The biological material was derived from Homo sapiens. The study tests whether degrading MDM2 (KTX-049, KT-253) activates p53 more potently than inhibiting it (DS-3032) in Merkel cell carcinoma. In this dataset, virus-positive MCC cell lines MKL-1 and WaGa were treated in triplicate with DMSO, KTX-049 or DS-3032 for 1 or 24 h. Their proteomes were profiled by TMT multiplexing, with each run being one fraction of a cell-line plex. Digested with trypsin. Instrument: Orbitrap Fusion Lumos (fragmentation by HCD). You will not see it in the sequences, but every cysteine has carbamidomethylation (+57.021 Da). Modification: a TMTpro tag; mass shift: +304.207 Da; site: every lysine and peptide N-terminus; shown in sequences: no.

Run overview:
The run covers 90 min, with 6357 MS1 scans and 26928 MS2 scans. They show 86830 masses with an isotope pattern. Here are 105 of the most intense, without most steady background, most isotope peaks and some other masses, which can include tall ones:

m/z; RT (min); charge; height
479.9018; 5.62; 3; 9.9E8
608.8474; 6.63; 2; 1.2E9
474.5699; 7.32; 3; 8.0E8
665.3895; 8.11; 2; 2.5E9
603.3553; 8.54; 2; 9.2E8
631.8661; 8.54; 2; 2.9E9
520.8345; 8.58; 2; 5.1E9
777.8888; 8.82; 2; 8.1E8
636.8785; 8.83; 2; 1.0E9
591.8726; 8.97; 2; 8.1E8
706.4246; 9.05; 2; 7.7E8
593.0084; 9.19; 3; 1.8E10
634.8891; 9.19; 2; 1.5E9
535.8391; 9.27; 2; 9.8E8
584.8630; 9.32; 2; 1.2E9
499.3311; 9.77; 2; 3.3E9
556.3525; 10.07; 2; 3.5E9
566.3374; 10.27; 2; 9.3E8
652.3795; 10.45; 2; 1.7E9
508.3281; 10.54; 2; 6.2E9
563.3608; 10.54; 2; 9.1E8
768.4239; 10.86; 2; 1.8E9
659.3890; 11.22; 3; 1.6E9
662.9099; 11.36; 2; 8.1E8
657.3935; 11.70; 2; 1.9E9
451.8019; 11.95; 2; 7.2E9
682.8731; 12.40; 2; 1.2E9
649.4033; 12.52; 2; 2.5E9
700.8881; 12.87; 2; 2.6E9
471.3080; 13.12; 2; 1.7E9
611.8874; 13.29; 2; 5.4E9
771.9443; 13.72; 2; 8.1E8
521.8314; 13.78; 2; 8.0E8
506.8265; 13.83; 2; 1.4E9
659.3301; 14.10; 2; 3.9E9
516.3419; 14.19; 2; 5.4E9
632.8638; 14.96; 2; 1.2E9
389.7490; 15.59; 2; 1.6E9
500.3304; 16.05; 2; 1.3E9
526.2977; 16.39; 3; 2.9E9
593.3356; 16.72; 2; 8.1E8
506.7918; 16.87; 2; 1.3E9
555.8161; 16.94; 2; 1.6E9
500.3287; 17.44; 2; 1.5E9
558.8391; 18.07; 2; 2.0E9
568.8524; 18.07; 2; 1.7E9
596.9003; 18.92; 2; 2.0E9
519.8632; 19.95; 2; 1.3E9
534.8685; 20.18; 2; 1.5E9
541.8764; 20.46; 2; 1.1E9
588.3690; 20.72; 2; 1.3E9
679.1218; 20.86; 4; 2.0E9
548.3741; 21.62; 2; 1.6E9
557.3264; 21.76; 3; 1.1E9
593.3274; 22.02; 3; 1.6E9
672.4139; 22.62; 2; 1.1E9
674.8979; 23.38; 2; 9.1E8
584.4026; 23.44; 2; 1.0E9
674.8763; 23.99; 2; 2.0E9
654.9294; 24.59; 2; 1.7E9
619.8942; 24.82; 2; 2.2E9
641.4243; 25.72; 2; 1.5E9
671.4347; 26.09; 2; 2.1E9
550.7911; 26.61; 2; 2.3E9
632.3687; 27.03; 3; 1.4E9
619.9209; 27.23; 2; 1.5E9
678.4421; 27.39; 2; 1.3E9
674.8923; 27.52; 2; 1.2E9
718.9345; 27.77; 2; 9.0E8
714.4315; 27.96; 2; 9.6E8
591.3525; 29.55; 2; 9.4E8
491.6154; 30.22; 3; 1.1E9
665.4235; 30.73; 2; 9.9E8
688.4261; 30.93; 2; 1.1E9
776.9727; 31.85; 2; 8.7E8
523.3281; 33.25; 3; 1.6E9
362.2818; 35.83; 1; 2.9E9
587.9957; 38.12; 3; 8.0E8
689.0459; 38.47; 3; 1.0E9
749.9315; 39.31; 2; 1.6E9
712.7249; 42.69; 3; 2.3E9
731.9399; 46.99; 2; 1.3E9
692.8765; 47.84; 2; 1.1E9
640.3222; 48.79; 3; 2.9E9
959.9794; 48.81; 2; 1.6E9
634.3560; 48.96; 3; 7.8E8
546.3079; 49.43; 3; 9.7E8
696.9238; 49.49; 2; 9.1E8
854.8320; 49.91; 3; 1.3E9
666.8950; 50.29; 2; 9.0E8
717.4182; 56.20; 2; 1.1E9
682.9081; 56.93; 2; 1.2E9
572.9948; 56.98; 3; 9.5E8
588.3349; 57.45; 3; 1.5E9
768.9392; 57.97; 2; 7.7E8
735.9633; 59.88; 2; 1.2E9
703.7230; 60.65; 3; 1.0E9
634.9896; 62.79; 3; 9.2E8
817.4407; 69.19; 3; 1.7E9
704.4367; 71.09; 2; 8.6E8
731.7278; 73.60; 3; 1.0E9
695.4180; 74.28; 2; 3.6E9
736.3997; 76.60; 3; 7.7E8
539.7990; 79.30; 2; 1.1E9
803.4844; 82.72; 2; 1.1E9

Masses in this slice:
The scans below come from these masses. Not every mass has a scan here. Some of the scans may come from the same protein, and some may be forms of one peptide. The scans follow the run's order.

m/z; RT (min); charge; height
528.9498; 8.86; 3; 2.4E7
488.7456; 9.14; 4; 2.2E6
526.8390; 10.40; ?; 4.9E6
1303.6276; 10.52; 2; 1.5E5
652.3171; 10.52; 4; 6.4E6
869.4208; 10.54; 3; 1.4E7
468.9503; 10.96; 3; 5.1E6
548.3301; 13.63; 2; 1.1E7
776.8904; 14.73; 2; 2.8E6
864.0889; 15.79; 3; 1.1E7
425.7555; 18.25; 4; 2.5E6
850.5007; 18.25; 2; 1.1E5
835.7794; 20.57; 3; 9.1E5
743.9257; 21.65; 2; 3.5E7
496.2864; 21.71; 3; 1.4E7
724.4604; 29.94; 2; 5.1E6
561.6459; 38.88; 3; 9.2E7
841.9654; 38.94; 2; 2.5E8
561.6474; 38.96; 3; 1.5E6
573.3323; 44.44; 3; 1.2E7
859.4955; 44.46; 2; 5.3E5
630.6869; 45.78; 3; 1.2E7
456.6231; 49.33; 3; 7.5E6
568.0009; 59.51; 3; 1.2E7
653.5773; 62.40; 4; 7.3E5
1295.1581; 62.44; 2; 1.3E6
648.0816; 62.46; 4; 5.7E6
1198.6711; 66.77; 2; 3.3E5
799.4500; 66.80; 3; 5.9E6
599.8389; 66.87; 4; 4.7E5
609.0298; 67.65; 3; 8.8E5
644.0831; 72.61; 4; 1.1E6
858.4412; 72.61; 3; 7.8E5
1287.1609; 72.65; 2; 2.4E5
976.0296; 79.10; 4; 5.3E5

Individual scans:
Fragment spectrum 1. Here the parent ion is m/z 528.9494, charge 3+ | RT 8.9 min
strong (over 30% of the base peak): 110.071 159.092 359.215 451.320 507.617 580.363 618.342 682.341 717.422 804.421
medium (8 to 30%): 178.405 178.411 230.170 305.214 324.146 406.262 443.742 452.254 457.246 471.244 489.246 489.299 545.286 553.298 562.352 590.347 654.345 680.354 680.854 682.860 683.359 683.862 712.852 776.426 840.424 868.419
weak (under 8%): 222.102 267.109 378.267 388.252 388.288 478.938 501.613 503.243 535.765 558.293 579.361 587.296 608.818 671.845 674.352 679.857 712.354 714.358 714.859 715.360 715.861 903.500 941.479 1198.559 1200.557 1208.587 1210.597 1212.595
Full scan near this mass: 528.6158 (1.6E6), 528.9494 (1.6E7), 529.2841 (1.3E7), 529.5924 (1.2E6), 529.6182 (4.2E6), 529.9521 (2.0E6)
Matched peaks: y2 at 580.363, y1 at 451.320, immonium H at 110.071, b3-CH4SO at 618.342, immonium W at 159.092, y3++ at 359.215, parent-CH4SO+++ at 507.617, y3 at 717.422, b3 at 682.341, b4-CH4SO at 804.421, b4 at 868.419, y2-H2O at 562.352, y4++ at 452.254, b2 at 553.298, b1 at 406.262, a4 at 840.424, b2-CH4SO at 489.299, a3 at 654.345, cleaved tag at 305.214, y4-NH3++ at 443.742, WH internal at 324.146, y4 at 903.500, HE internal at 267.109, b5++ at 503.243, a1 at 378.267, b5-CH4SO at 941.479
Assignment: TM[Oxidation]EWHEK
Confidence: 99%
Protein: Syndetin (VPS50, Q96JG6)

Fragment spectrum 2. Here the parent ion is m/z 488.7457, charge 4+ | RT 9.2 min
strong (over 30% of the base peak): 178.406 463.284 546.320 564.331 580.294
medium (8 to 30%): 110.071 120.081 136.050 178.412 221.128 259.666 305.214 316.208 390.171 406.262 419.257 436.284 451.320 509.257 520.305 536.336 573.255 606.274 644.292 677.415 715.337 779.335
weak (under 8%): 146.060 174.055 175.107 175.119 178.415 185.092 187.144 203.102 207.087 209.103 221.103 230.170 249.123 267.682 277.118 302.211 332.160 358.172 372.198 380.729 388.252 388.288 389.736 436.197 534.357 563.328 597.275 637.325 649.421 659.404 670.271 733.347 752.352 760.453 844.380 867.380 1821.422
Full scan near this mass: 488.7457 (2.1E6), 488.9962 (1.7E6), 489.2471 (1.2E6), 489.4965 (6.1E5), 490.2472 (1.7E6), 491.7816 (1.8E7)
Matched peaks: b3 at 564.331, b3-H2O at 546.320, b2 at 463.284, a3 at 536.336, immonium H at 110.071, immonium F at 120.081, cleaved tag at 305.214, b4 at 677.415, b1 at 406.262, y1 at 175.119, a4 at 649.421, b4-H2O at 659.404, b5-H2O at 760.453
Assignment: TGTITTFEHAHNM[Dioxidation]R
Confidence: 40%
Protein: Elongation factor 2 (EEF2, P13639), if the peptide is right

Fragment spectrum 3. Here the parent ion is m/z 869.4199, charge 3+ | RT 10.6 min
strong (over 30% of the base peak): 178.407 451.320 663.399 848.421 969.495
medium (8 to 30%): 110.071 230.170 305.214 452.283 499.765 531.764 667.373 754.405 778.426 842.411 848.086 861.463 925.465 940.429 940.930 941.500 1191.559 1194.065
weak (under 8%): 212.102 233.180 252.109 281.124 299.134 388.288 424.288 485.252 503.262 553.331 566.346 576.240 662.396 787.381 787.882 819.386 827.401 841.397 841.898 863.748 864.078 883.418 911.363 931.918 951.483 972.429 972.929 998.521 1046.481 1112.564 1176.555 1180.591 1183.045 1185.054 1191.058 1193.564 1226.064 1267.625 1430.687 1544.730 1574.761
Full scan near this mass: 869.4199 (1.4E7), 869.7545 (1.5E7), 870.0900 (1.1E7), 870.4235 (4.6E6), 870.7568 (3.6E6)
Matched peaks: y3 at 663.399, b6 at 969.495, y1 at 451.320, y4 at 778.426, y5-CH4SO at 861.463, immonium H at 110.071, b1 at 452.283, b4 at 754.405, b3 at 667.373, y5 at 925.465, parent-CH4SO+++ at 848.086, a6 at 941.500, cleaved tag at 305.214, y6++ at 531.764, y6-CH4SO++ at 499.765, parent-NH3+++ 13C at 864.078, b2 at 553.331, PNS internal at 299.134, a1 at 424.288, y6-CH4SO at 998.521, y11-CH4SO++ 13C at 787.882, y11-CH4SO++ at 787.381, b8 at 1180.591, b14++ 13C at 972.929, b9 at 1267.625, b12++ 13C at 841.898, b11 at 1544.730, y2 at 566.346, y11++ at 819.386, NH internal at 252.109, b10 at 1430.687, b6-H2O at 951.483, b12++ at 841.397, PNSYN internal at 576.240, PN internal at 212.102, y7-CH4SO at 1112.564, PNS-H2O internal at 281.124, b14++ at 972.429, parent-NH3+++ at 863.748, y7 at 1176.555
Assignment: FTNSNTPNSYNHM[Oxidation]DPDK
Confidence: 99%
Protein: Torsin-1A-interacting protein 1 (TOR1AIP1, Q5JTV8)

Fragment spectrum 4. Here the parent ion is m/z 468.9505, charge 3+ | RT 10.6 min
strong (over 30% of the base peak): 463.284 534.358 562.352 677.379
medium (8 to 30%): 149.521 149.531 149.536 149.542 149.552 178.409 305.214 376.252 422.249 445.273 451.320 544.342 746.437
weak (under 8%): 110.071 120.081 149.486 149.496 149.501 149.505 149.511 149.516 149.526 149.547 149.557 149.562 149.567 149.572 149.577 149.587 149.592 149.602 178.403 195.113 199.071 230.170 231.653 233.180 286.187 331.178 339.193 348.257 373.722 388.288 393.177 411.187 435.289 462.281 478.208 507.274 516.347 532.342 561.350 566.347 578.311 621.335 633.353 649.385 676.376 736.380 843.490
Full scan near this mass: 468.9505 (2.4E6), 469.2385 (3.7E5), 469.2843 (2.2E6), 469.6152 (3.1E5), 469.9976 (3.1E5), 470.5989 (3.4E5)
Matched peaks: b2 at 463.284, b3 at 562.352, a3 at 534.358, y1 at 451.320, b1 at 376.252, y5++ at 422.249, b2-H2O at 445.273, y4 at 746.437, b3-H2O at 544.342, cleaved tag at 305.214, a2 at 435.289, y2 at 566.347, y3 at 649.385, y4++ at 373.722, PPT[Dehydrated]D internal at 393.177, PP internal at 195.113, y5 at 843.490, T[Dehydrated]D internal at 199.071, a1 at 348.257
Assignment: ASVPPT[Dehydrated]DK
Confidence: 90%
Protein: Prefoldin subunit 3 (VBP1, P61758)

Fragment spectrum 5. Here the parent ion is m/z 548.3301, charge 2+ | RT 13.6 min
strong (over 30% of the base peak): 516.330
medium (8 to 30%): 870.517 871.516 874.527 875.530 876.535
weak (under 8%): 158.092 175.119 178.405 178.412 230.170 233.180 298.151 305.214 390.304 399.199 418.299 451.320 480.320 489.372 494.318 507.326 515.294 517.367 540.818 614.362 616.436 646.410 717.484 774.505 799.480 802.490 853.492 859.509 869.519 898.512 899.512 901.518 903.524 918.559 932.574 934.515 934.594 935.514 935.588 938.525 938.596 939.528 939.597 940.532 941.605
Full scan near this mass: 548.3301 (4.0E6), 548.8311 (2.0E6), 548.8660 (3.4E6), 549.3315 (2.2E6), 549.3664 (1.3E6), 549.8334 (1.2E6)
Matched peaks: parent-CH4SO++ at 516.330, b2 at 517.367, b3 at 616.436, y1 at 175.119, b1 at 418.299, a2 at 489.372, y6-CH4SO at 614.362, b5 at 774.505, b4 at 717.484, cleaved tag at 305.214, a1 at 390.304, y1-NH3 at 158.092, b6-H2O at 903.524, y5-CH4SO at 515.294
Assignment: LVVTGM[Oxidation]R
Confidence: 90%
Protein: Protein zyg-11 homolog B (ZYG11B, Q9C0D3)

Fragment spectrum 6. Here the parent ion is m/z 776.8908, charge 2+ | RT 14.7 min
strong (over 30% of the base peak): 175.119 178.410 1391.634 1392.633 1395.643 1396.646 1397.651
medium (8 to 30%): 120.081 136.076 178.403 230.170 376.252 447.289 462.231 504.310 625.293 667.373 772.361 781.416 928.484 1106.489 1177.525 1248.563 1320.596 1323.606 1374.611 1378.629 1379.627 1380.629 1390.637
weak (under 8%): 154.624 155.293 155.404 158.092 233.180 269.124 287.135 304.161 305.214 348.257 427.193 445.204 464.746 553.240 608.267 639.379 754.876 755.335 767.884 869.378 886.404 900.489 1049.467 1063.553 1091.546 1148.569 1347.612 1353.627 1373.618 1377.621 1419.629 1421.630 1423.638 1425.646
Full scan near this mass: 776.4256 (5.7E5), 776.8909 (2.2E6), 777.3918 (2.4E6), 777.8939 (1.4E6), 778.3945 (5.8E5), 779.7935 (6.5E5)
Matched peaks: y1 at 175.119, y10 at 1177.525, b5 at 781.416, b1 at 376.252, b6 at 928.484, y9 at 1106.489, immonium Y at 136.076, y5 at 625.293, b2 at 447.289, b3 at 504.310, b4 at 667.373, y6 at 772.361, y4 at 462.231, immonium F at 120.081, a1 at 348.257, cleaved tag at 305.214, y7-NH3 at 869.378, b7 at 1091.546, y7 at 886.404, y4-NH3 at 445.204, a6 at 900.489, y8 at 1049.467, parent-H2O++ at 767.884, a4 at 639.379, a7 at 1063.553, y2 at 304.161, y5-NH3 at 608.267, y2-NH3 at 287.135, b8 at 1148.569, y1-NH3 at 158.092, y6-NH3 at 755.335
Assignment: AAGYNFYGTER
Confidence: 99%
Protein: DNA-directed RNA polymerase I subunit RPA2 (POLR1B, Q9H9Y6)

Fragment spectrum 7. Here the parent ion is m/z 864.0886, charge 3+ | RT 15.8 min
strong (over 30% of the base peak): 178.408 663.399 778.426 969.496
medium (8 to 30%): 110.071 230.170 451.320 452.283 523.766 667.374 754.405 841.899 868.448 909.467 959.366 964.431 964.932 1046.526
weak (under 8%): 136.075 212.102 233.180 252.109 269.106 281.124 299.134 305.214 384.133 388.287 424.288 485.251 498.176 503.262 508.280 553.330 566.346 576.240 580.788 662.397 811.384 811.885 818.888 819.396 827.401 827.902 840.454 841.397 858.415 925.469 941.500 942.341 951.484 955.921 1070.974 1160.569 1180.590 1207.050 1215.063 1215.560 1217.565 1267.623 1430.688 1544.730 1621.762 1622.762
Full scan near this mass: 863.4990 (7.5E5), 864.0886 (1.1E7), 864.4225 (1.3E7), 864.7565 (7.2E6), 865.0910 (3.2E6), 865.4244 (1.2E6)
Relative to scan 3, the neutral mass is about 15.99 Da lighter. The peaks in common include that scan's b9, b10, b11, b12++, y1, y2, y3 and y4. Moved by the same mass, divided by the ion's charge: that scan's b14++ to 964.431, y5 to 909.467, y6++ to 523.766, y7 to 1160.569, y11++ to 811.384.
Matched peaks: y3 at 663.399, b6 at 969.496, y4 at 778.426, y1 at 451.320, b5 at 868.448, y5 at 909.467, immonium H at 110.071, b14++ 13C at 964.932, b1 at 452.283, b3 at 667.374, y6++ at 523.766, b12++ 13C at 841.899, b4 at 754.405, b14++ at 964.431, y6 at 1046.526, b11 at 1544.730, a6 at 941.500, parent-NH3+++ at 858.415, y11++ 13C at 811.885, cleaved tag at 305.214, b12++ at 841.397, PNS internal at 299.134, y2 at 566.346, b2 at 553.330, b8 at 1180.590, HMD internal at 384.133, a1 at 424.288, b14-NH3++ at 955.921, NHMD internal at 498.176, y11++ at 811.384, NH internal at 252.109, b6-H2O at 951.484, PN internal at 212.102, PNS-H2O internal at 281.124, y7 at 1160.569, HM internal at 269.106, b10 at 1430.688, b9 at 1267.623, y11 13C at 1622.762, PNSYN internal at 576.240, a5 at 840.454, immonium Y at 136.075, y7++ at 580.788, y11 at 1621.762
Assignment: FTNSNTPNSYNHMDPDK
Confidence: 99%
Protein: Torsin-1A-interacting protein 1 (TOR1AIP1, Q5JTV8)

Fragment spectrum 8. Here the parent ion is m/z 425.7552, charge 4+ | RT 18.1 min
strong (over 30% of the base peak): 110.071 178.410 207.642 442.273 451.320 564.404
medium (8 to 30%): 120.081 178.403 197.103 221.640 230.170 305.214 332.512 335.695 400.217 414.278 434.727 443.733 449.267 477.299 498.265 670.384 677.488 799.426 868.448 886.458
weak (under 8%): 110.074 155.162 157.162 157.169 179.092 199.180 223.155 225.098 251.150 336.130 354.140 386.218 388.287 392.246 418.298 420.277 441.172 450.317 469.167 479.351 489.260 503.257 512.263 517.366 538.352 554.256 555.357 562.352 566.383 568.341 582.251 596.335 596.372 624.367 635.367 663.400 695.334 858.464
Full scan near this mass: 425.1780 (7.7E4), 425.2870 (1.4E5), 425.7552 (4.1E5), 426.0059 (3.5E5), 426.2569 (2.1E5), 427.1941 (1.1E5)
Matched peaks: immonium H at 110.071, y1 at 451.320, y2 at 564.404, b1 at 442.273, b5 at 886.458, b3++ at 335.695, cleaved tag at 305.214, b5-H2O at 868.448, b4 at 799.426, b5++ at 443.733, b3 at 670.384, a1 at 414.278, b4++ at 400.217, b1++ at 221.640, b5-H2O++ at 434.727, y3 at 677.488, SH-CO internal at 197.103, b2 at 555.357, b6++ at 512.263, b6-H2O++ at 503.257, SH internal at 225.098, a5 at 858.464, HL-CO internal at 223.155, DESH internal at 469.167, ESH internal at 354.140, HL internal at 251.150, ESH-H2O internal at 336.130
Assignment: HLDESHLLK
Confidence: 99%
Protein: Lysine-specific demethylase 3A (KDM3A, Q9Y4C1)

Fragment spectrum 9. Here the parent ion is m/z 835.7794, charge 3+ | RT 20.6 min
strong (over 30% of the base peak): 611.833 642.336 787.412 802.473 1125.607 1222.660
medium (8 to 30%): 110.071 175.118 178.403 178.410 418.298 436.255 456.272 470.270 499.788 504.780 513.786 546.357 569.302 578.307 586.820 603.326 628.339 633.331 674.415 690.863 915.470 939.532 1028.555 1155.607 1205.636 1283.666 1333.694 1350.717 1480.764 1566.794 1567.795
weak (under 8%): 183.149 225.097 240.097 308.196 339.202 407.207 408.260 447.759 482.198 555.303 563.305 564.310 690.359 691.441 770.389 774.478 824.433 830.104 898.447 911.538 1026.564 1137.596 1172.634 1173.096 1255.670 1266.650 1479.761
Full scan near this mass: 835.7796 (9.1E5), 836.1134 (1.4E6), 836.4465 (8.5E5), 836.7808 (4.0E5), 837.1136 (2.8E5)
Matched peaks: y11 at 1222.660, y7 at 787.412, y10 at 1125.607, b4 at 802.473, b8++ at 642.336, y11++ at 611.833, b7++ at 578.307, b6++ at 513.786, b5++ at 470.270, b3 at 674.415, immonium H at 110.071, b8 at 1283.666, b2 at 546.357, QPPL internal at 436.255, b7-H2O++ at 569.302, b1 at 418.298, y8 at 915.470, b6-H2O++ at 504.780, y14 13C at 1567.795, b8-H2O++ at 633.331, y11-NH3 at 1205.636, b5 at 939.532, y5 at 603.326, y12 at 1350.717, y9 at 1028.555, b9++ at 690.863, y1 at 175.118, y14 at 1566.794, b7 at 1155.607, y13 13C at 1480.764, y12-NH3 at 1333.694, PLQ internal at 339.202, a4 at 774.478, y13 at 1479.761, HS internal at 225.097, QHSE internal at 482.198, PPL internal at 308.196, y8-NH3 at 898.447, a8 at 1255.670, y6 at 690.359, b6 at 1026.564, parent-NH3+++ at 830.104, y10++ at 563.305, a5 at 911.538, y3 at 407.207, y7-NH3 at 770.389, b7-H2O at 1137.596
Assignment: LQQQHSEQPPLQPSPVMTR
Confidence: 99%
Protein: Torsin-1A-interacting protein 1 (TOR1AIP1, Q5JTV8)

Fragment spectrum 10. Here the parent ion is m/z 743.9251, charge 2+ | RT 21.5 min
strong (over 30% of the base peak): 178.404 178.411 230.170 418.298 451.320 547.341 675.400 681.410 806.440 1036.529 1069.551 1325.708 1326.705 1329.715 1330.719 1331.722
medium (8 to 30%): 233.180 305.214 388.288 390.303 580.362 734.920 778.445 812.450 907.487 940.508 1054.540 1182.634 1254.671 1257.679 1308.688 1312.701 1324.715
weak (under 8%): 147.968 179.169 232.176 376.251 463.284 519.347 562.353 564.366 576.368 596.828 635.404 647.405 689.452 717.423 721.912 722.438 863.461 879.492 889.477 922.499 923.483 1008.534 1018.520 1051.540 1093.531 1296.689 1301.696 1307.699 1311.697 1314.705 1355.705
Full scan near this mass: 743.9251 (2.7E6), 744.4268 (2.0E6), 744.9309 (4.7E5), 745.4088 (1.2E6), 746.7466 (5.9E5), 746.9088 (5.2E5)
Matched peaks: y1 at 451.320, b1 at 418.298, y3 at 681.410, y6 at 1069.551, b3 at 675.400, b2 at 547.341, b4 at 806.440, b6 at 1036.529, cleaved tag at 305.214, y5 at 940.508, y4 at 812.450, y2 at 580.362, b5 at 907.487, a1 at 390.303, parent-H2O++ at 734.920, a4 at 778.445, y5-NH3 at 923.483, y6-H2O at 1051.540, a3 at 647.405, a6 at 1008.534, b5-H2O at 889.477, b6-H2O at 1018.520, a2 at 519.347, a5 at 879.492, y5-H2O at 922.499, y2-H2O at 562.353
Assignment: LEQMTEK
Confidence: 99%
Protein: RNA polymerase-associated protein RTF1 homolog (RTF1, Q92541)

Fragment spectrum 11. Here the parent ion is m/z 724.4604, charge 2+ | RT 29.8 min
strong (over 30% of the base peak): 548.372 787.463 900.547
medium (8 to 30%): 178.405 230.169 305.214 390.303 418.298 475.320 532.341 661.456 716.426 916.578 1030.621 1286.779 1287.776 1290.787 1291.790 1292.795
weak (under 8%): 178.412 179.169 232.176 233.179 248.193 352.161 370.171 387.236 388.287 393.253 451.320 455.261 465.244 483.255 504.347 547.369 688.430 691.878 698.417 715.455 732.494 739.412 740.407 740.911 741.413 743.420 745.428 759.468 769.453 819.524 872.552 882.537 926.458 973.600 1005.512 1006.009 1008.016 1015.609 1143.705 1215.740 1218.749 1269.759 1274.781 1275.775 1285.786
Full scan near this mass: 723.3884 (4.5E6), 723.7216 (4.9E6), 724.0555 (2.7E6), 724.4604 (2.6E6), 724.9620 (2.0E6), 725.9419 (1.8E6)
Matched peaks: y2 at 548.372, b7 at 900.547, b6 at 787.463, b1 at 418.298, y8 at 1030.621, b3 at 532.341, y3 at 661.456, cleaved tag at 305.214, b2 at 475.320, a1 at 390.303, b5 at 716.426, y6 at 916.578, a6 at 759.468, a7 at 872.552, y1 at 451.320, y7 at 973.600, b6-H2O at 769.453, y4 at 732.494, parent-H2O++ at 715.455, a5 at 688.430, y5 at 819.524, b7-H2O at 882.537, b5-H2O at 698.417, a3 at 504.347
Assignment: LGGPSALPK
Confidence: 99%
Protein: Leucine-rich repeat-containing protein 58 (LRRC58, Q96CX6)

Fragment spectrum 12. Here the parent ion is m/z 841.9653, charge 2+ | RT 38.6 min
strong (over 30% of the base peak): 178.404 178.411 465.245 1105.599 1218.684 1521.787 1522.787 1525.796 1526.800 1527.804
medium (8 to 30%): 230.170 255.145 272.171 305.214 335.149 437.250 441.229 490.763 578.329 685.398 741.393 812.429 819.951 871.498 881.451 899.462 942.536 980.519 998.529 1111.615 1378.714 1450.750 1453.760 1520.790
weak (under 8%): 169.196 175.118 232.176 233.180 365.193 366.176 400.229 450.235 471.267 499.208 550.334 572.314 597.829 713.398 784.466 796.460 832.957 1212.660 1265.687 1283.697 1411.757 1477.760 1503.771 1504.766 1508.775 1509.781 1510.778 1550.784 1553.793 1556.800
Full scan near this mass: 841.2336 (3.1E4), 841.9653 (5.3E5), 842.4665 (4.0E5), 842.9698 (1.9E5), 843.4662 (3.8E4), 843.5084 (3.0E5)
Matched peaks: y11 at 1218.684, y10 at 1105.599, b1 at 465.245, y9 at 942.536, y2-NH3 at 255.145, b2 at 578.329, b3 at 741.393, y8 at 871.498, b5 at 899.462, y2 at 272.171, b6 at 998.529, b4 at 812.429, b5-H2O at 881.451, b7 at 1111.615, b6-H2O at 980.519, a1 at 437.250, y6 at 685.398, cleaved tag at 305.214, y5 at 572.314, a3 at 713.398, parent-H2O++ at 832.957, y4 at 471.267, b8 at 1212.660, b9-H2O at 1265.687, y7 at 784.466, a2 at 550.334, b10 at 1411.757, y3 at 400.229, y1 at 175.118, b9 at 1283.697
Assignment: CLYASVLTAQPR
Confidence: 99%
Protein: Elongation factor 2 (EEF2, P13639)

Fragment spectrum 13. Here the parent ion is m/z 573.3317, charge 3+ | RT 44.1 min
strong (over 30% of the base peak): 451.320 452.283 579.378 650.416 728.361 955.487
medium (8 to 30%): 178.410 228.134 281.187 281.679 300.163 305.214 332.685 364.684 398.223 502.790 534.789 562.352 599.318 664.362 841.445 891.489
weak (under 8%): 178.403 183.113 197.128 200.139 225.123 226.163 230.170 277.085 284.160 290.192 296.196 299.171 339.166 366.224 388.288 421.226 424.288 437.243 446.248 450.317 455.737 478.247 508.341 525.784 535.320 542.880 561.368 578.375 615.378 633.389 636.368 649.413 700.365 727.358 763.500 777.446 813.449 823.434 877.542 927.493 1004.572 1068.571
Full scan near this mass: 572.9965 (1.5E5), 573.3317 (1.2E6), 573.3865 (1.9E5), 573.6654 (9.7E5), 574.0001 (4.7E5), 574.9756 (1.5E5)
Matched peaks: b3 at 728.361, y1 at 451.320, y2 at 579.378, y3 at 650.416, b5 at 955.487, b1 at 452.283, y2-NH3 at 562.352, b2 at 599.318, b4 at 841.445, b3-CH4SO at 664.362, b5-CH4SO at 891.489, y2-NH3++ at 281.679, cleaved tag at 305.214, LN internal at 228.134, y2-H2O at 561.368, LN-CO internal at 200.139, y4 at 763.500, y5 at 877.542, a3 at 700.365, b4-CH4SO at 777.446, b2-CH4SO at 535.320, a1 at 424.288, M[Oxidation]E internal at 277.085, b6 at 1068.571, a5 at 927.493, y3-NH3 at 633.389, a4 at 813.449, b6-CH4SO at 1004.572, y1++ at 226.163, y2++ at 290.192, NLA internal at 299.171, b4-H2O at 823.434
Assignment: FM[Oxidation]ELNLAQK
Confidence: 99%
Protein: Prefoldin subunit 3 (VBP1, P61758)

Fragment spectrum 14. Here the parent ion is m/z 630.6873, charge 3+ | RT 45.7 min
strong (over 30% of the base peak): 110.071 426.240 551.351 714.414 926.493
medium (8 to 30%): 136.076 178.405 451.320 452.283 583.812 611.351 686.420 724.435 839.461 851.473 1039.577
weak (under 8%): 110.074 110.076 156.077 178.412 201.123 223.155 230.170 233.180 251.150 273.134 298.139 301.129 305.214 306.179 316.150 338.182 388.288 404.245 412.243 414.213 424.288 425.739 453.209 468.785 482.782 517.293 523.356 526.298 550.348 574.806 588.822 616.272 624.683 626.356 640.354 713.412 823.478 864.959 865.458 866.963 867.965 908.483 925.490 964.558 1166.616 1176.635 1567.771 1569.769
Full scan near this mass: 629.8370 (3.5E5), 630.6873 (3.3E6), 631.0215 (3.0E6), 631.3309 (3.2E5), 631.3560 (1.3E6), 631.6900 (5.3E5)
Matched peaks: b3 at 714.414, immonium H at 110.071, y5 at 926.493, b4++ at 426.240, b2 at 551.351, y2 at 611.351, b7++ at 583.812, y1 at 451.320, y3 at 724.435, b1 at 452.283, y4 at 839.461, y6 at 1039.577, b4 at 851.473, a3 at 686.420, immonium Y at 136.076, b7-H2O++ at 574.806, b5++ at 482.782, b6++ at 526.298, cleaved tag at 305.214, a4 at 823.478, HL internal at 251.150, LSD internal at 316.150, b7 at 1166.616, y7++ at 588.822, HLSD internal at 453.209, HL-CO internal at 223.155, a2 at 523.356, y7 at 1176.635, b6-H2O++ at 517.293, YH internal at 301.129, y5-H2O at 908.483, a1 at 424.288, b8++ at 640.354, YH-CO internal at 273.134, HLS internal at 338.182, y2++ at 306.179, b5 at 964.558, LSD-H2O internal at 298.139, parent-H2O+++ at 624.683, YHL internal at 414.213, LS internal at 201.123
Assignment: FVYHLSDLCK
Confidence: 99%
Protein: Immunoglobulin J chain (JCHAIN, P01591)

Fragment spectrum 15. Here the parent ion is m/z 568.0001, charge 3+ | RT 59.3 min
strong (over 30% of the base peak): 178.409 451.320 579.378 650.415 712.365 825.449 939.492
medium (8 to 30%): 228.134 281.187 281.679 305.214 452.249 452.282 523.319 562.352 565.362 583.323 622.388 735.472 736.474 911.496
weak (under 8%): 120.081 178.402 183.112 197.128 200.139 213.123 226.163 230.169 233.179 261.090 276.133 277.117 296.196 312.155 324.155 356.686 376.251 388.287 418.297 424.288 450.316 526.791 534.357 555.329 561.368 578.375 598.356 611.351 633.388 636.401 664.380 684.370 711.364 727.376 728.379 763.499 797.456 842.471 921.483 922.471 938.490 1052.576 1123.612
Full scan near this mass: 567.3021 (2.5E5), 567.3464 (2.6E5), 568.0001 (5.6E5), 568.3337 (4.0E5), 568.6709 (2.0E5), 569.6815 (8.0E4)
Compared with scan 13, the neutral mass is about 15.99 Da lighter. Recurring here: that scan's b1, y1, y1++, y2, y3 and y4. Shifted by that mass: that scan's b2 to 583.323, b3 to 712.365, b4 to 825.449, b5 to 939.492, b6 to 1052.576.
Matched peaks: b3 at 712.365, b5 at 939.492, y1 at 451.320, y2 at 579.378, b4 at 825.449, y3 at 650.415, b2 at 583.323, y2-NH3 at 562.352, b1 at 452.282, LN internal at 228.134, cleaved tag at 305.214, y2-NH3++ at 281.679, a5 at 911.496, immonium F at 120.081, y2-H2O at 561.368, a3 at 684.370, LN-CO internal at 200.139, y4 at 763.499, a4 at 797.456, b6 at 1052.576, b5-H2O at 921.483, a1 at 424.288, b7 at 1123.612, y1++ at 226.163, ME internal at 261.090, y3-NH3 at 633.388, a2 at 555.329, b5-NH3 at 922.471
Assignment: FMELNLAQK
Confidence: 99%
Protein: Prefoldin subunit 3 (VBP1, P61758)

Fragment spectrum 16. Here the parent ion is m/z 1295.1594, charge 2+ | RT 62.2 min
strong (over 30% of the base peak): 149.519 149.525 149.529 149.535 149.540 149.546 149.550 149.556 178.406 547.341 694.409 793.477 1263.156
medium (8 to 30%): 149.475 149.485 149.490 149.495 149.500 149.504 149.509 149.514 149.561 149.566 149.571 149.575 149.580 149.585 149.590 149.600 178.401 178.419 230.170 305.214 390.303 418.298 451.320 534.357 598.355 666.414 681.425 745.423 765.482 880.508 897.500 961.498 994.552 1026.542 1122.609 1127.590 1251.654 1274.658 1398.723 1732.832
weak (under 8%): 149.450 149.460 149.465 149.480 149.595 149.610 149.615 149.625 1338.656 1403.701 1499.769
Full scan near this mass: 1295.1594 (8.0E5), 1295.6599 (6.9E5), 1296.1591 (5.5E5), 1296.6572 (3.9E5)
Matched peaks: b4 at 793.477, b3 at 694.409, parent-CH4SO++ at 1263.156, b2 at 547.341, y1 at 451.320, b1 at 418.298, b8 at 1251.654, y3-CH4SO at 681.425, y5-CH4SO at 897.500, b6 at 994.552, b5 at 880.508, cleaved tag at 305.214, b7 at 1122.609, y2-CH4SO at 534.357, y5 at 961.498, y7-CH4SO at 1127.590, b9 at 1398.723, a3 at 666.414, a4 at 765.482, y3 at 745.423, a1 at 390.303, y8-CH4SO at 1274.658, y12-CH4SO at 1732.832, y6-CH4SO at 1026.542, y2 at 598.355, y8 at 1338.656, y9-CH4SO at 1403.701, b10 at 1499.769
Assignment: LEFVSNQEFTESEFM[Oxidation]K
Confidence: 99%
Protein: RNA polymerase-associated protein RTF1 homolog (RTF1, Q92541)

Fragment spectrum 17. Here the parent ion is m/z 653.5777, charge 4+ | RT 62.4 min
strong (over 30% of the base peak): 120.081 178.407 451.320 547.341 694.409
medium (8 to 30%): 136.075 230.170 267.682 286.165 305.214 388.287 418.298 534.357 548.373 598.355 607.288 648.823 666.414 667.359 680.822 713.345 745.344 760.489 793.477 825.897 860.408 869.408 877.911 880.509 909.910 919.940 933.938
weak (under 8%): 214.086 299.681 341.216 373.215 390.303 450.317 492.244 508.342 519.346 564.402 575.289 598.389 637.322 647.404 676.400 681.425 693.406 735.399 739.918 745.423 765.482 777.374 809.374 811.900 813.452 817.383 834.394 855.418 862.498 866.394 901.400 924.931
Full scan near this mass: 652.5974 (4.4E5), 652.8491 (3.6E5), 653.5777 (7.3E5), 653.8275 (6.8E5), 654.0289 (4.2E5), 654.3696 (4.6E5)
Matched peaks: no ion series assigned
Assignment: unassigned

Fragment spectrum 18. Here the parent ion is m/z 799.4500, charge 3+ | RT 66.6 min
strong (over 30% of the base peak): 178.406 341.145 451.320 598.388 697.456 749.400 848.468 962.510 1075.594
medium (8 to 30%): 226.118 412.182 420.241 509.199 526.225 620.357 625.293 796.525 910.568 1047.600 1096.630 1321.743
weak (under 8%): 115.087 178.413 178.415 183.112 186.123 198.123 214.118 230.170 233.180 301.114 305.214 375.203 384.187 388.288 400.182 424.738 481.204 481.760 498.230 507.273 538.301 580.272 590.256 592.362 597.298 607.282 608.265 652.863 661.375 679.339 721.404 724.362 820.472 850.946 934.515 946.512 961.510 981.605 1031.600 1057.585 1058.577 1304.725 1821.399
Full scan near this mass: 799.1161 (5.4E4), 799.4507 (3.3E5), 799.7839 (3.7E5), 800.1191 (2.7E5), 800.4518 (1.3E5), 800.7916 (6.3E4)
Matched peaks: b6 at 962.510, y2 at 598.388, y3 at 697.456, b7 at 1075.594, b4 at 749.400, y1 at 451.320, b5 at 848.468, PQD internal at 341.145, PQDANV internal at 625.293, PQDAN internal at 526.225, b3 at 620.357, PQDA internal at 412.182, y9 at 1321.743, PQ internal at 226.118, y5 at 910.568, y4 at 796.525, a7 at 1047.600, b1 at 420.241, y7 at 1096.630, b2 at 507.273, VN internal at 214.118, a6 at 934.515, y6 at 981.605, a4 at 721.404, y9++ at 661.375, PQ-CO internal at 198.123, cleaved tag at 305.214, a5 at 820.472, a3 at 592.362, y9-NH3++ at 652.863, b7-NH3 at 1058.577, DAN internal at 301.114, y9-NH3 at 1304.725, VN-CO internal at 186.123, DANV internal at 400.182, b7-H2O at 1057.585
Assignment: DSLEVNIPQDANVVFK
Confidence: 99%
Protein: Thioredoxin domain-containing protein 16 (TXNDC16, Q9P2K2)

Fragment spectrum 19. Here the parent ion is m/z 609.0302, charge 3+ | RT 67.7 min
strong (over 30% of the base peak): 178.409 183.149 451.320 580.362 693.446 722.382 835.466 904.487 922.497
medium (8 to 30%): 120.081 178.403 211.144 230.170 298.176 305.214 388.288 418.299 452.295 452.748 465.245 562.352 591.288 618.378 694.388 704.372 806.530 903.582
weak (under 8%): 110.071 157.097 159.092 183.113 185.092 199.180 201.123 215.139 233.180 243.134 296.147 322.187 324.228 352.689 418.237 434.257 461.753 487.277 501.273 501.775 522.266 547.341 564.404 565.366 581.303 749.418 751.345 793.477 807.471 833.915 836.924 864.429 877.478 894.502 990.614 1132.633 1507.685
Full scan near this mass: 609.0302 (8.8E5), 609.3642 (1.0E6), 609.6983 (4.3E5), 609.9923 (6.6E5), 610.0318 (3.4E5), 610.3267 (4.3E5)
Matched peaks: b4 at 722.382, y2 at 580.362, y1 at 451.320, y3 at 693.446, PL-CO internal at 183.149, b5 at 835.466, b6 at 922.497, b6-H2O at 904.487, b3-H2O at 591.288, y5 at 903.582, y4 at 806.530, PL internal at 211.144, y5++ at 452.295, cleaved tag at 305.214, a4 at 694.388, y2-H2O at 562.352, b4-H2O at 704.372, LSP internal at 298.176, b1 at 465.245, b2 at 522.266, SP-CO internal at 157.097, a3 at 581.303, PLL internal at 324.228, y6 at 990.614, a5 at 807.471, b8 at 1132.633, a6 at 894.502, SP internal at 185.092, SL internal at 201.123, LE internal at 243.134, LE-CO internal at 215.139, SL-H2O internal at 183.113
Assignment: CGSLLSPLLEK
Confidence: 99%
Protein: DNA-directed RNA polymerase I subunit RPA2 (POLR1B, Q9H9Y6)

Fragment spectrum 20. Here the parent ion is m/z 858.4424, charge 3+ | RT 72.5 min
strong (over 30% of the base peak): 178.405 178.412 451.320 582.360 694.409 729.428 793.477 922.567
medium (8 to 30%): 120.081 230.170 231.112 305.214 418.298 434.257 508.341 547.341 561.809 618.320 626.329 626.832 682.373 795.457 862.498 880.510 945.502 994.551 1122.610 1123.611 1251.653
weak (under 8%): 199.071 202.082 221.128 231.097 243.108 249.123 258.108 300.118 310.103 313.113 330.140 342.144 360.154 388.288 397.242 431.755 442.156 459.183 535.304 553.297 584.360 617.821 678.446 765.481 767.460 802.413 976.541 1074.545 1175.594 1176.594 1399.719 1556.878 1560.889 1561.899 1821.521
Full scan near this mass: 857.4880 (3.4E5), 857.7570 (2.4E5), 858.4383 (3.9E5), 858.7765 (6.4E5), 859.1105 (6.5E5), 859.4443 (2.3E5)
Compared with scan 16, the neutral mass is about 16.00 Da lighter. Shared peaks include that scan's b2, b3, b4, b5, b6, b7, b8 and y1. Moved by the same mass: scan 16's y2 to 582.360, y3 to 729.428, y5 to 945.502.
Matched peaks: y1 at 451.320, b4 at 793.477, b3 at 694.409, y2 at 582.360, y3 at 729.428, immonium F at 120.081, b2 at 547.341, y5 at 945.502, b5 at 880.510, b8 at 1251.653, b1 at 418.298, b6 at 994.551, cleaved tag at 305.214, b5-H2O at 862.498, b7 at 1122.610, FT-H2O internal at 231.112, SNQ internal at 330.140, QE internal at 258.108, b6-H2O at 976.541, y6 at 1074.545, FT internal at 249.123, y7 13C at 1176.594, a4 at 765.481, SN internal at 202.082, NQ internal at 243.108, y7 at 1175.594, FT-CO internal at 221.128, TE internal at 231.097, SNQE internal at 459.183
Assignment: LEFVSNQEFTESEFMK
Confidence: 99%
Protein: RNA polymerase-associated protein RTF1 homolog (RTF1, Q92541)

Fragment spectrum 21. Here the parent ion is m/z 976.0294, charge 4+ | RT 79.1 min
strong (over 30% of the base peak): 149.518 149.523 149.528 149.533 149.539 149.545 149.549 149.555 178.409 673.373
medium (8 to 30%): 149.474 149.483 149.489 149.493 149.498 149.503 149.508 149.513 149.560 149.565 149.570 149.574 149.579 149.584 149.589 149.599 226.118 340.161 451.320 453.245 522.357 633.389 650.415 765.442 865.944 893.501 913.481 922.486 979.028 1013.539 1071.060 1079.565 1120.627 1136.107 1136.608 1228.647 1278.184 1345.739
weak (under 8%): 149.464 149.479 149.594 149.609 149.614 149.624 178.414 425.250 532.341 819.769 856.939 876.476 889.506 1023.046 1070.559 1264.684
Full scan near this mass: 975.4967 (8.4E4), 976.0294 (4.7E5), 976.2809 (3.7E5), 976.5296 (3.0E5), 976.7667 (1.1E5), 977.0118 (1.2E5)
Matched peaks: no ion series assigned
Assignment: none found
Several fragments fit a peptide of similar m/z: NLTQQLQTTCHTLLSNIQGVPQNIQDQAK/4 at m/z 975.78, with y1 at 451.320, y2 at 522.357, b2 at 532.341, b3 at 633.389, y3 at 650.415, y4 at 765.442, b5 at 889.506, y5 at 893.501, y7 at 1120.627, y9 at 1345.739

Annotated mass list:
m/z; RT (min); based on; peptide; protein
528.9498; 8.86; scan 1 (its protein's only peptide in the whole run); TM[Oxidation]EWHEK; VPS50 (rests on one peptide)
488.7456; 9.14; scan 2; TGTITTFEHAHNM[Dioxidation]R (only a guess); EEF2, if the peptide is right
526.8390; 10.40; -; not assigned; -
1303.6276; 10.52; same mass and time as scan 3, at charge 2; FTNSNTPNSYNHM[Oxidation]DPDK; TOR1AIP1
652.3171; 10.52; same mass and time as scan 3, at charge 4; FTNSNTPNSYNHM[Oxidation]DPDK; TOR1AIP1
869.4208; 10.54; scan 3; FTNSNTPNSYNHM[Oxidation]DPDK; TOR1AIP1
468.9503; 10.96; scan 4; ASVPPT[Dehydrated]DK; VBP1
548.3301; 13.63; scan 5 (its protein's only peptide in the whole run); LVVTGM[Oxidation]R; ZYG11B (rests on one peptide)
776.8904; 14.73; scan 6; AAGYNFYGTER; POLR1B
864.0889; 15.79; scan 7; FTNSNTPNSYNHMDPDK; TOR1AIP1
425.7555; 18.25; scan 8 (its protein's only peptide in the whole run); HLDESHLLK; KDM3A (rests on one peptide)
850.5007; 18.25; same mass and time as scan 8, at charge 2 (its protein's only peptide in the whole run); HLDESHLLK; KDM3A (rests on one peptide)
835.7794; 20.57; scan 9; LQQQHSEQPPLQPSPVMTR; TOR1AIP1
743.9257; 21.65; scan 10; LEQMTEK; RTF1
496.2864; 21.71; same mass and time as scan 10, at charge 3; LEQMTEK; RTF1
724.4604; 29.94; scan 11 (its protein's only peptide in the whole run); LGGPSALPK; LRRC58 (rests on one peptide)
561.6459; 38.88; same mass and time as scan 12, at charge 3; CLYASVLTAQPR; EEF2
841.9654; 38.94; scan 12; CLYASVLTAQPR; EEF2
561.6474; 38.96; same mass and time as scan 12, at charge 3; CLYASVLTAQPR; EEF2
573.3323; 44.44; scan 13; FM[Oxidation]ELNLAQK; VBP1
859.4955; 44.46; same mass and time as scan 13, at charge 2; FM[Oxidation]ELNLAQK; VBP1
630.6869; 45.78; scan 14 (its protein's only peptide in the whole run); FVYHLSDLCK; JCHAIN (rests on one peptide)
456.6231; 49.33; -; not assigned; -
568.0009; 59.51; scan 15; FMELNLAQK; VBP1
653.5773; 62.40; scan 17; not assigned; -
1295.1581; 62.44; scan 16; LEFVSNQEFTESEFM[Oxidation]K; RTF1
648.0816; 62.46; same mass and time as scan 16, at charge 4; LEFVSNQEFTESEFM[Oxidation]K; RTF1
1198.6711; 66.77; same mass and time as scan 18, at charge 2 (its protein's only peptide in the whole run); DSLEVNIPQDANVVFK; TXNDC16 (rests on one peptide)
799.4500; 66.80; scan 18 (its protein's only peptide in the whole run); DSLEVNIPQDANVVFK; TXNDC16 (rests on one peptide)
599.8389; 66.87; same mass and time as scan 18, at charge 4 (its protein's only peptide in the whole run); DSLEVNIPQDANVVFK; TXNDC16 (rests on one peptide)
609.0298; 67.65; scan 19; CGSLLSPLLEK; POLR1B
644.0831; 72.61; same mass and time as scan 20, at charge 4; LEFVSNQEFTESEFMK; RTF1
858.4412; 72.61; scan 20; LEFVSNQEFTESEFMK; RTF1
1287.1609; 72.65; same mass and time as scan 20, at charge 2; LEFVSNQEFTESEFMK; RTF1
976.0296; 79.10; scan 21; not assigned; -

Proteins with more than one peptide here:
- Scans 3, 7 and 9: 2 peptides of Torsin-1A-interacting protein 1 (TOR1AIP1, Q5JTV8). These scans cover residues 130-148 and 540-556 of its 583 residues.
- Scans 4, 13 and 15: 2 peptides of Prefoldin subunit 3 (VBP1, P61758). These scans cover residues 62-70 and 115-122 of its 197 residues.
- Scans 6 and 19: 2 peptides of DNA-directed RNA polymerase I subunit RPA2 (POLR1B, Q9H9Y6). These scans cover residues 968-978 and 1073-1083 of its 1135 residues.
- Scans 10, 16 and 20: 2 peptides of RNA polymerase-associated protein RTF1 homolog (RTF1, Q92541). These scans cover residues 196-202 and 439-454 of its 710 residues.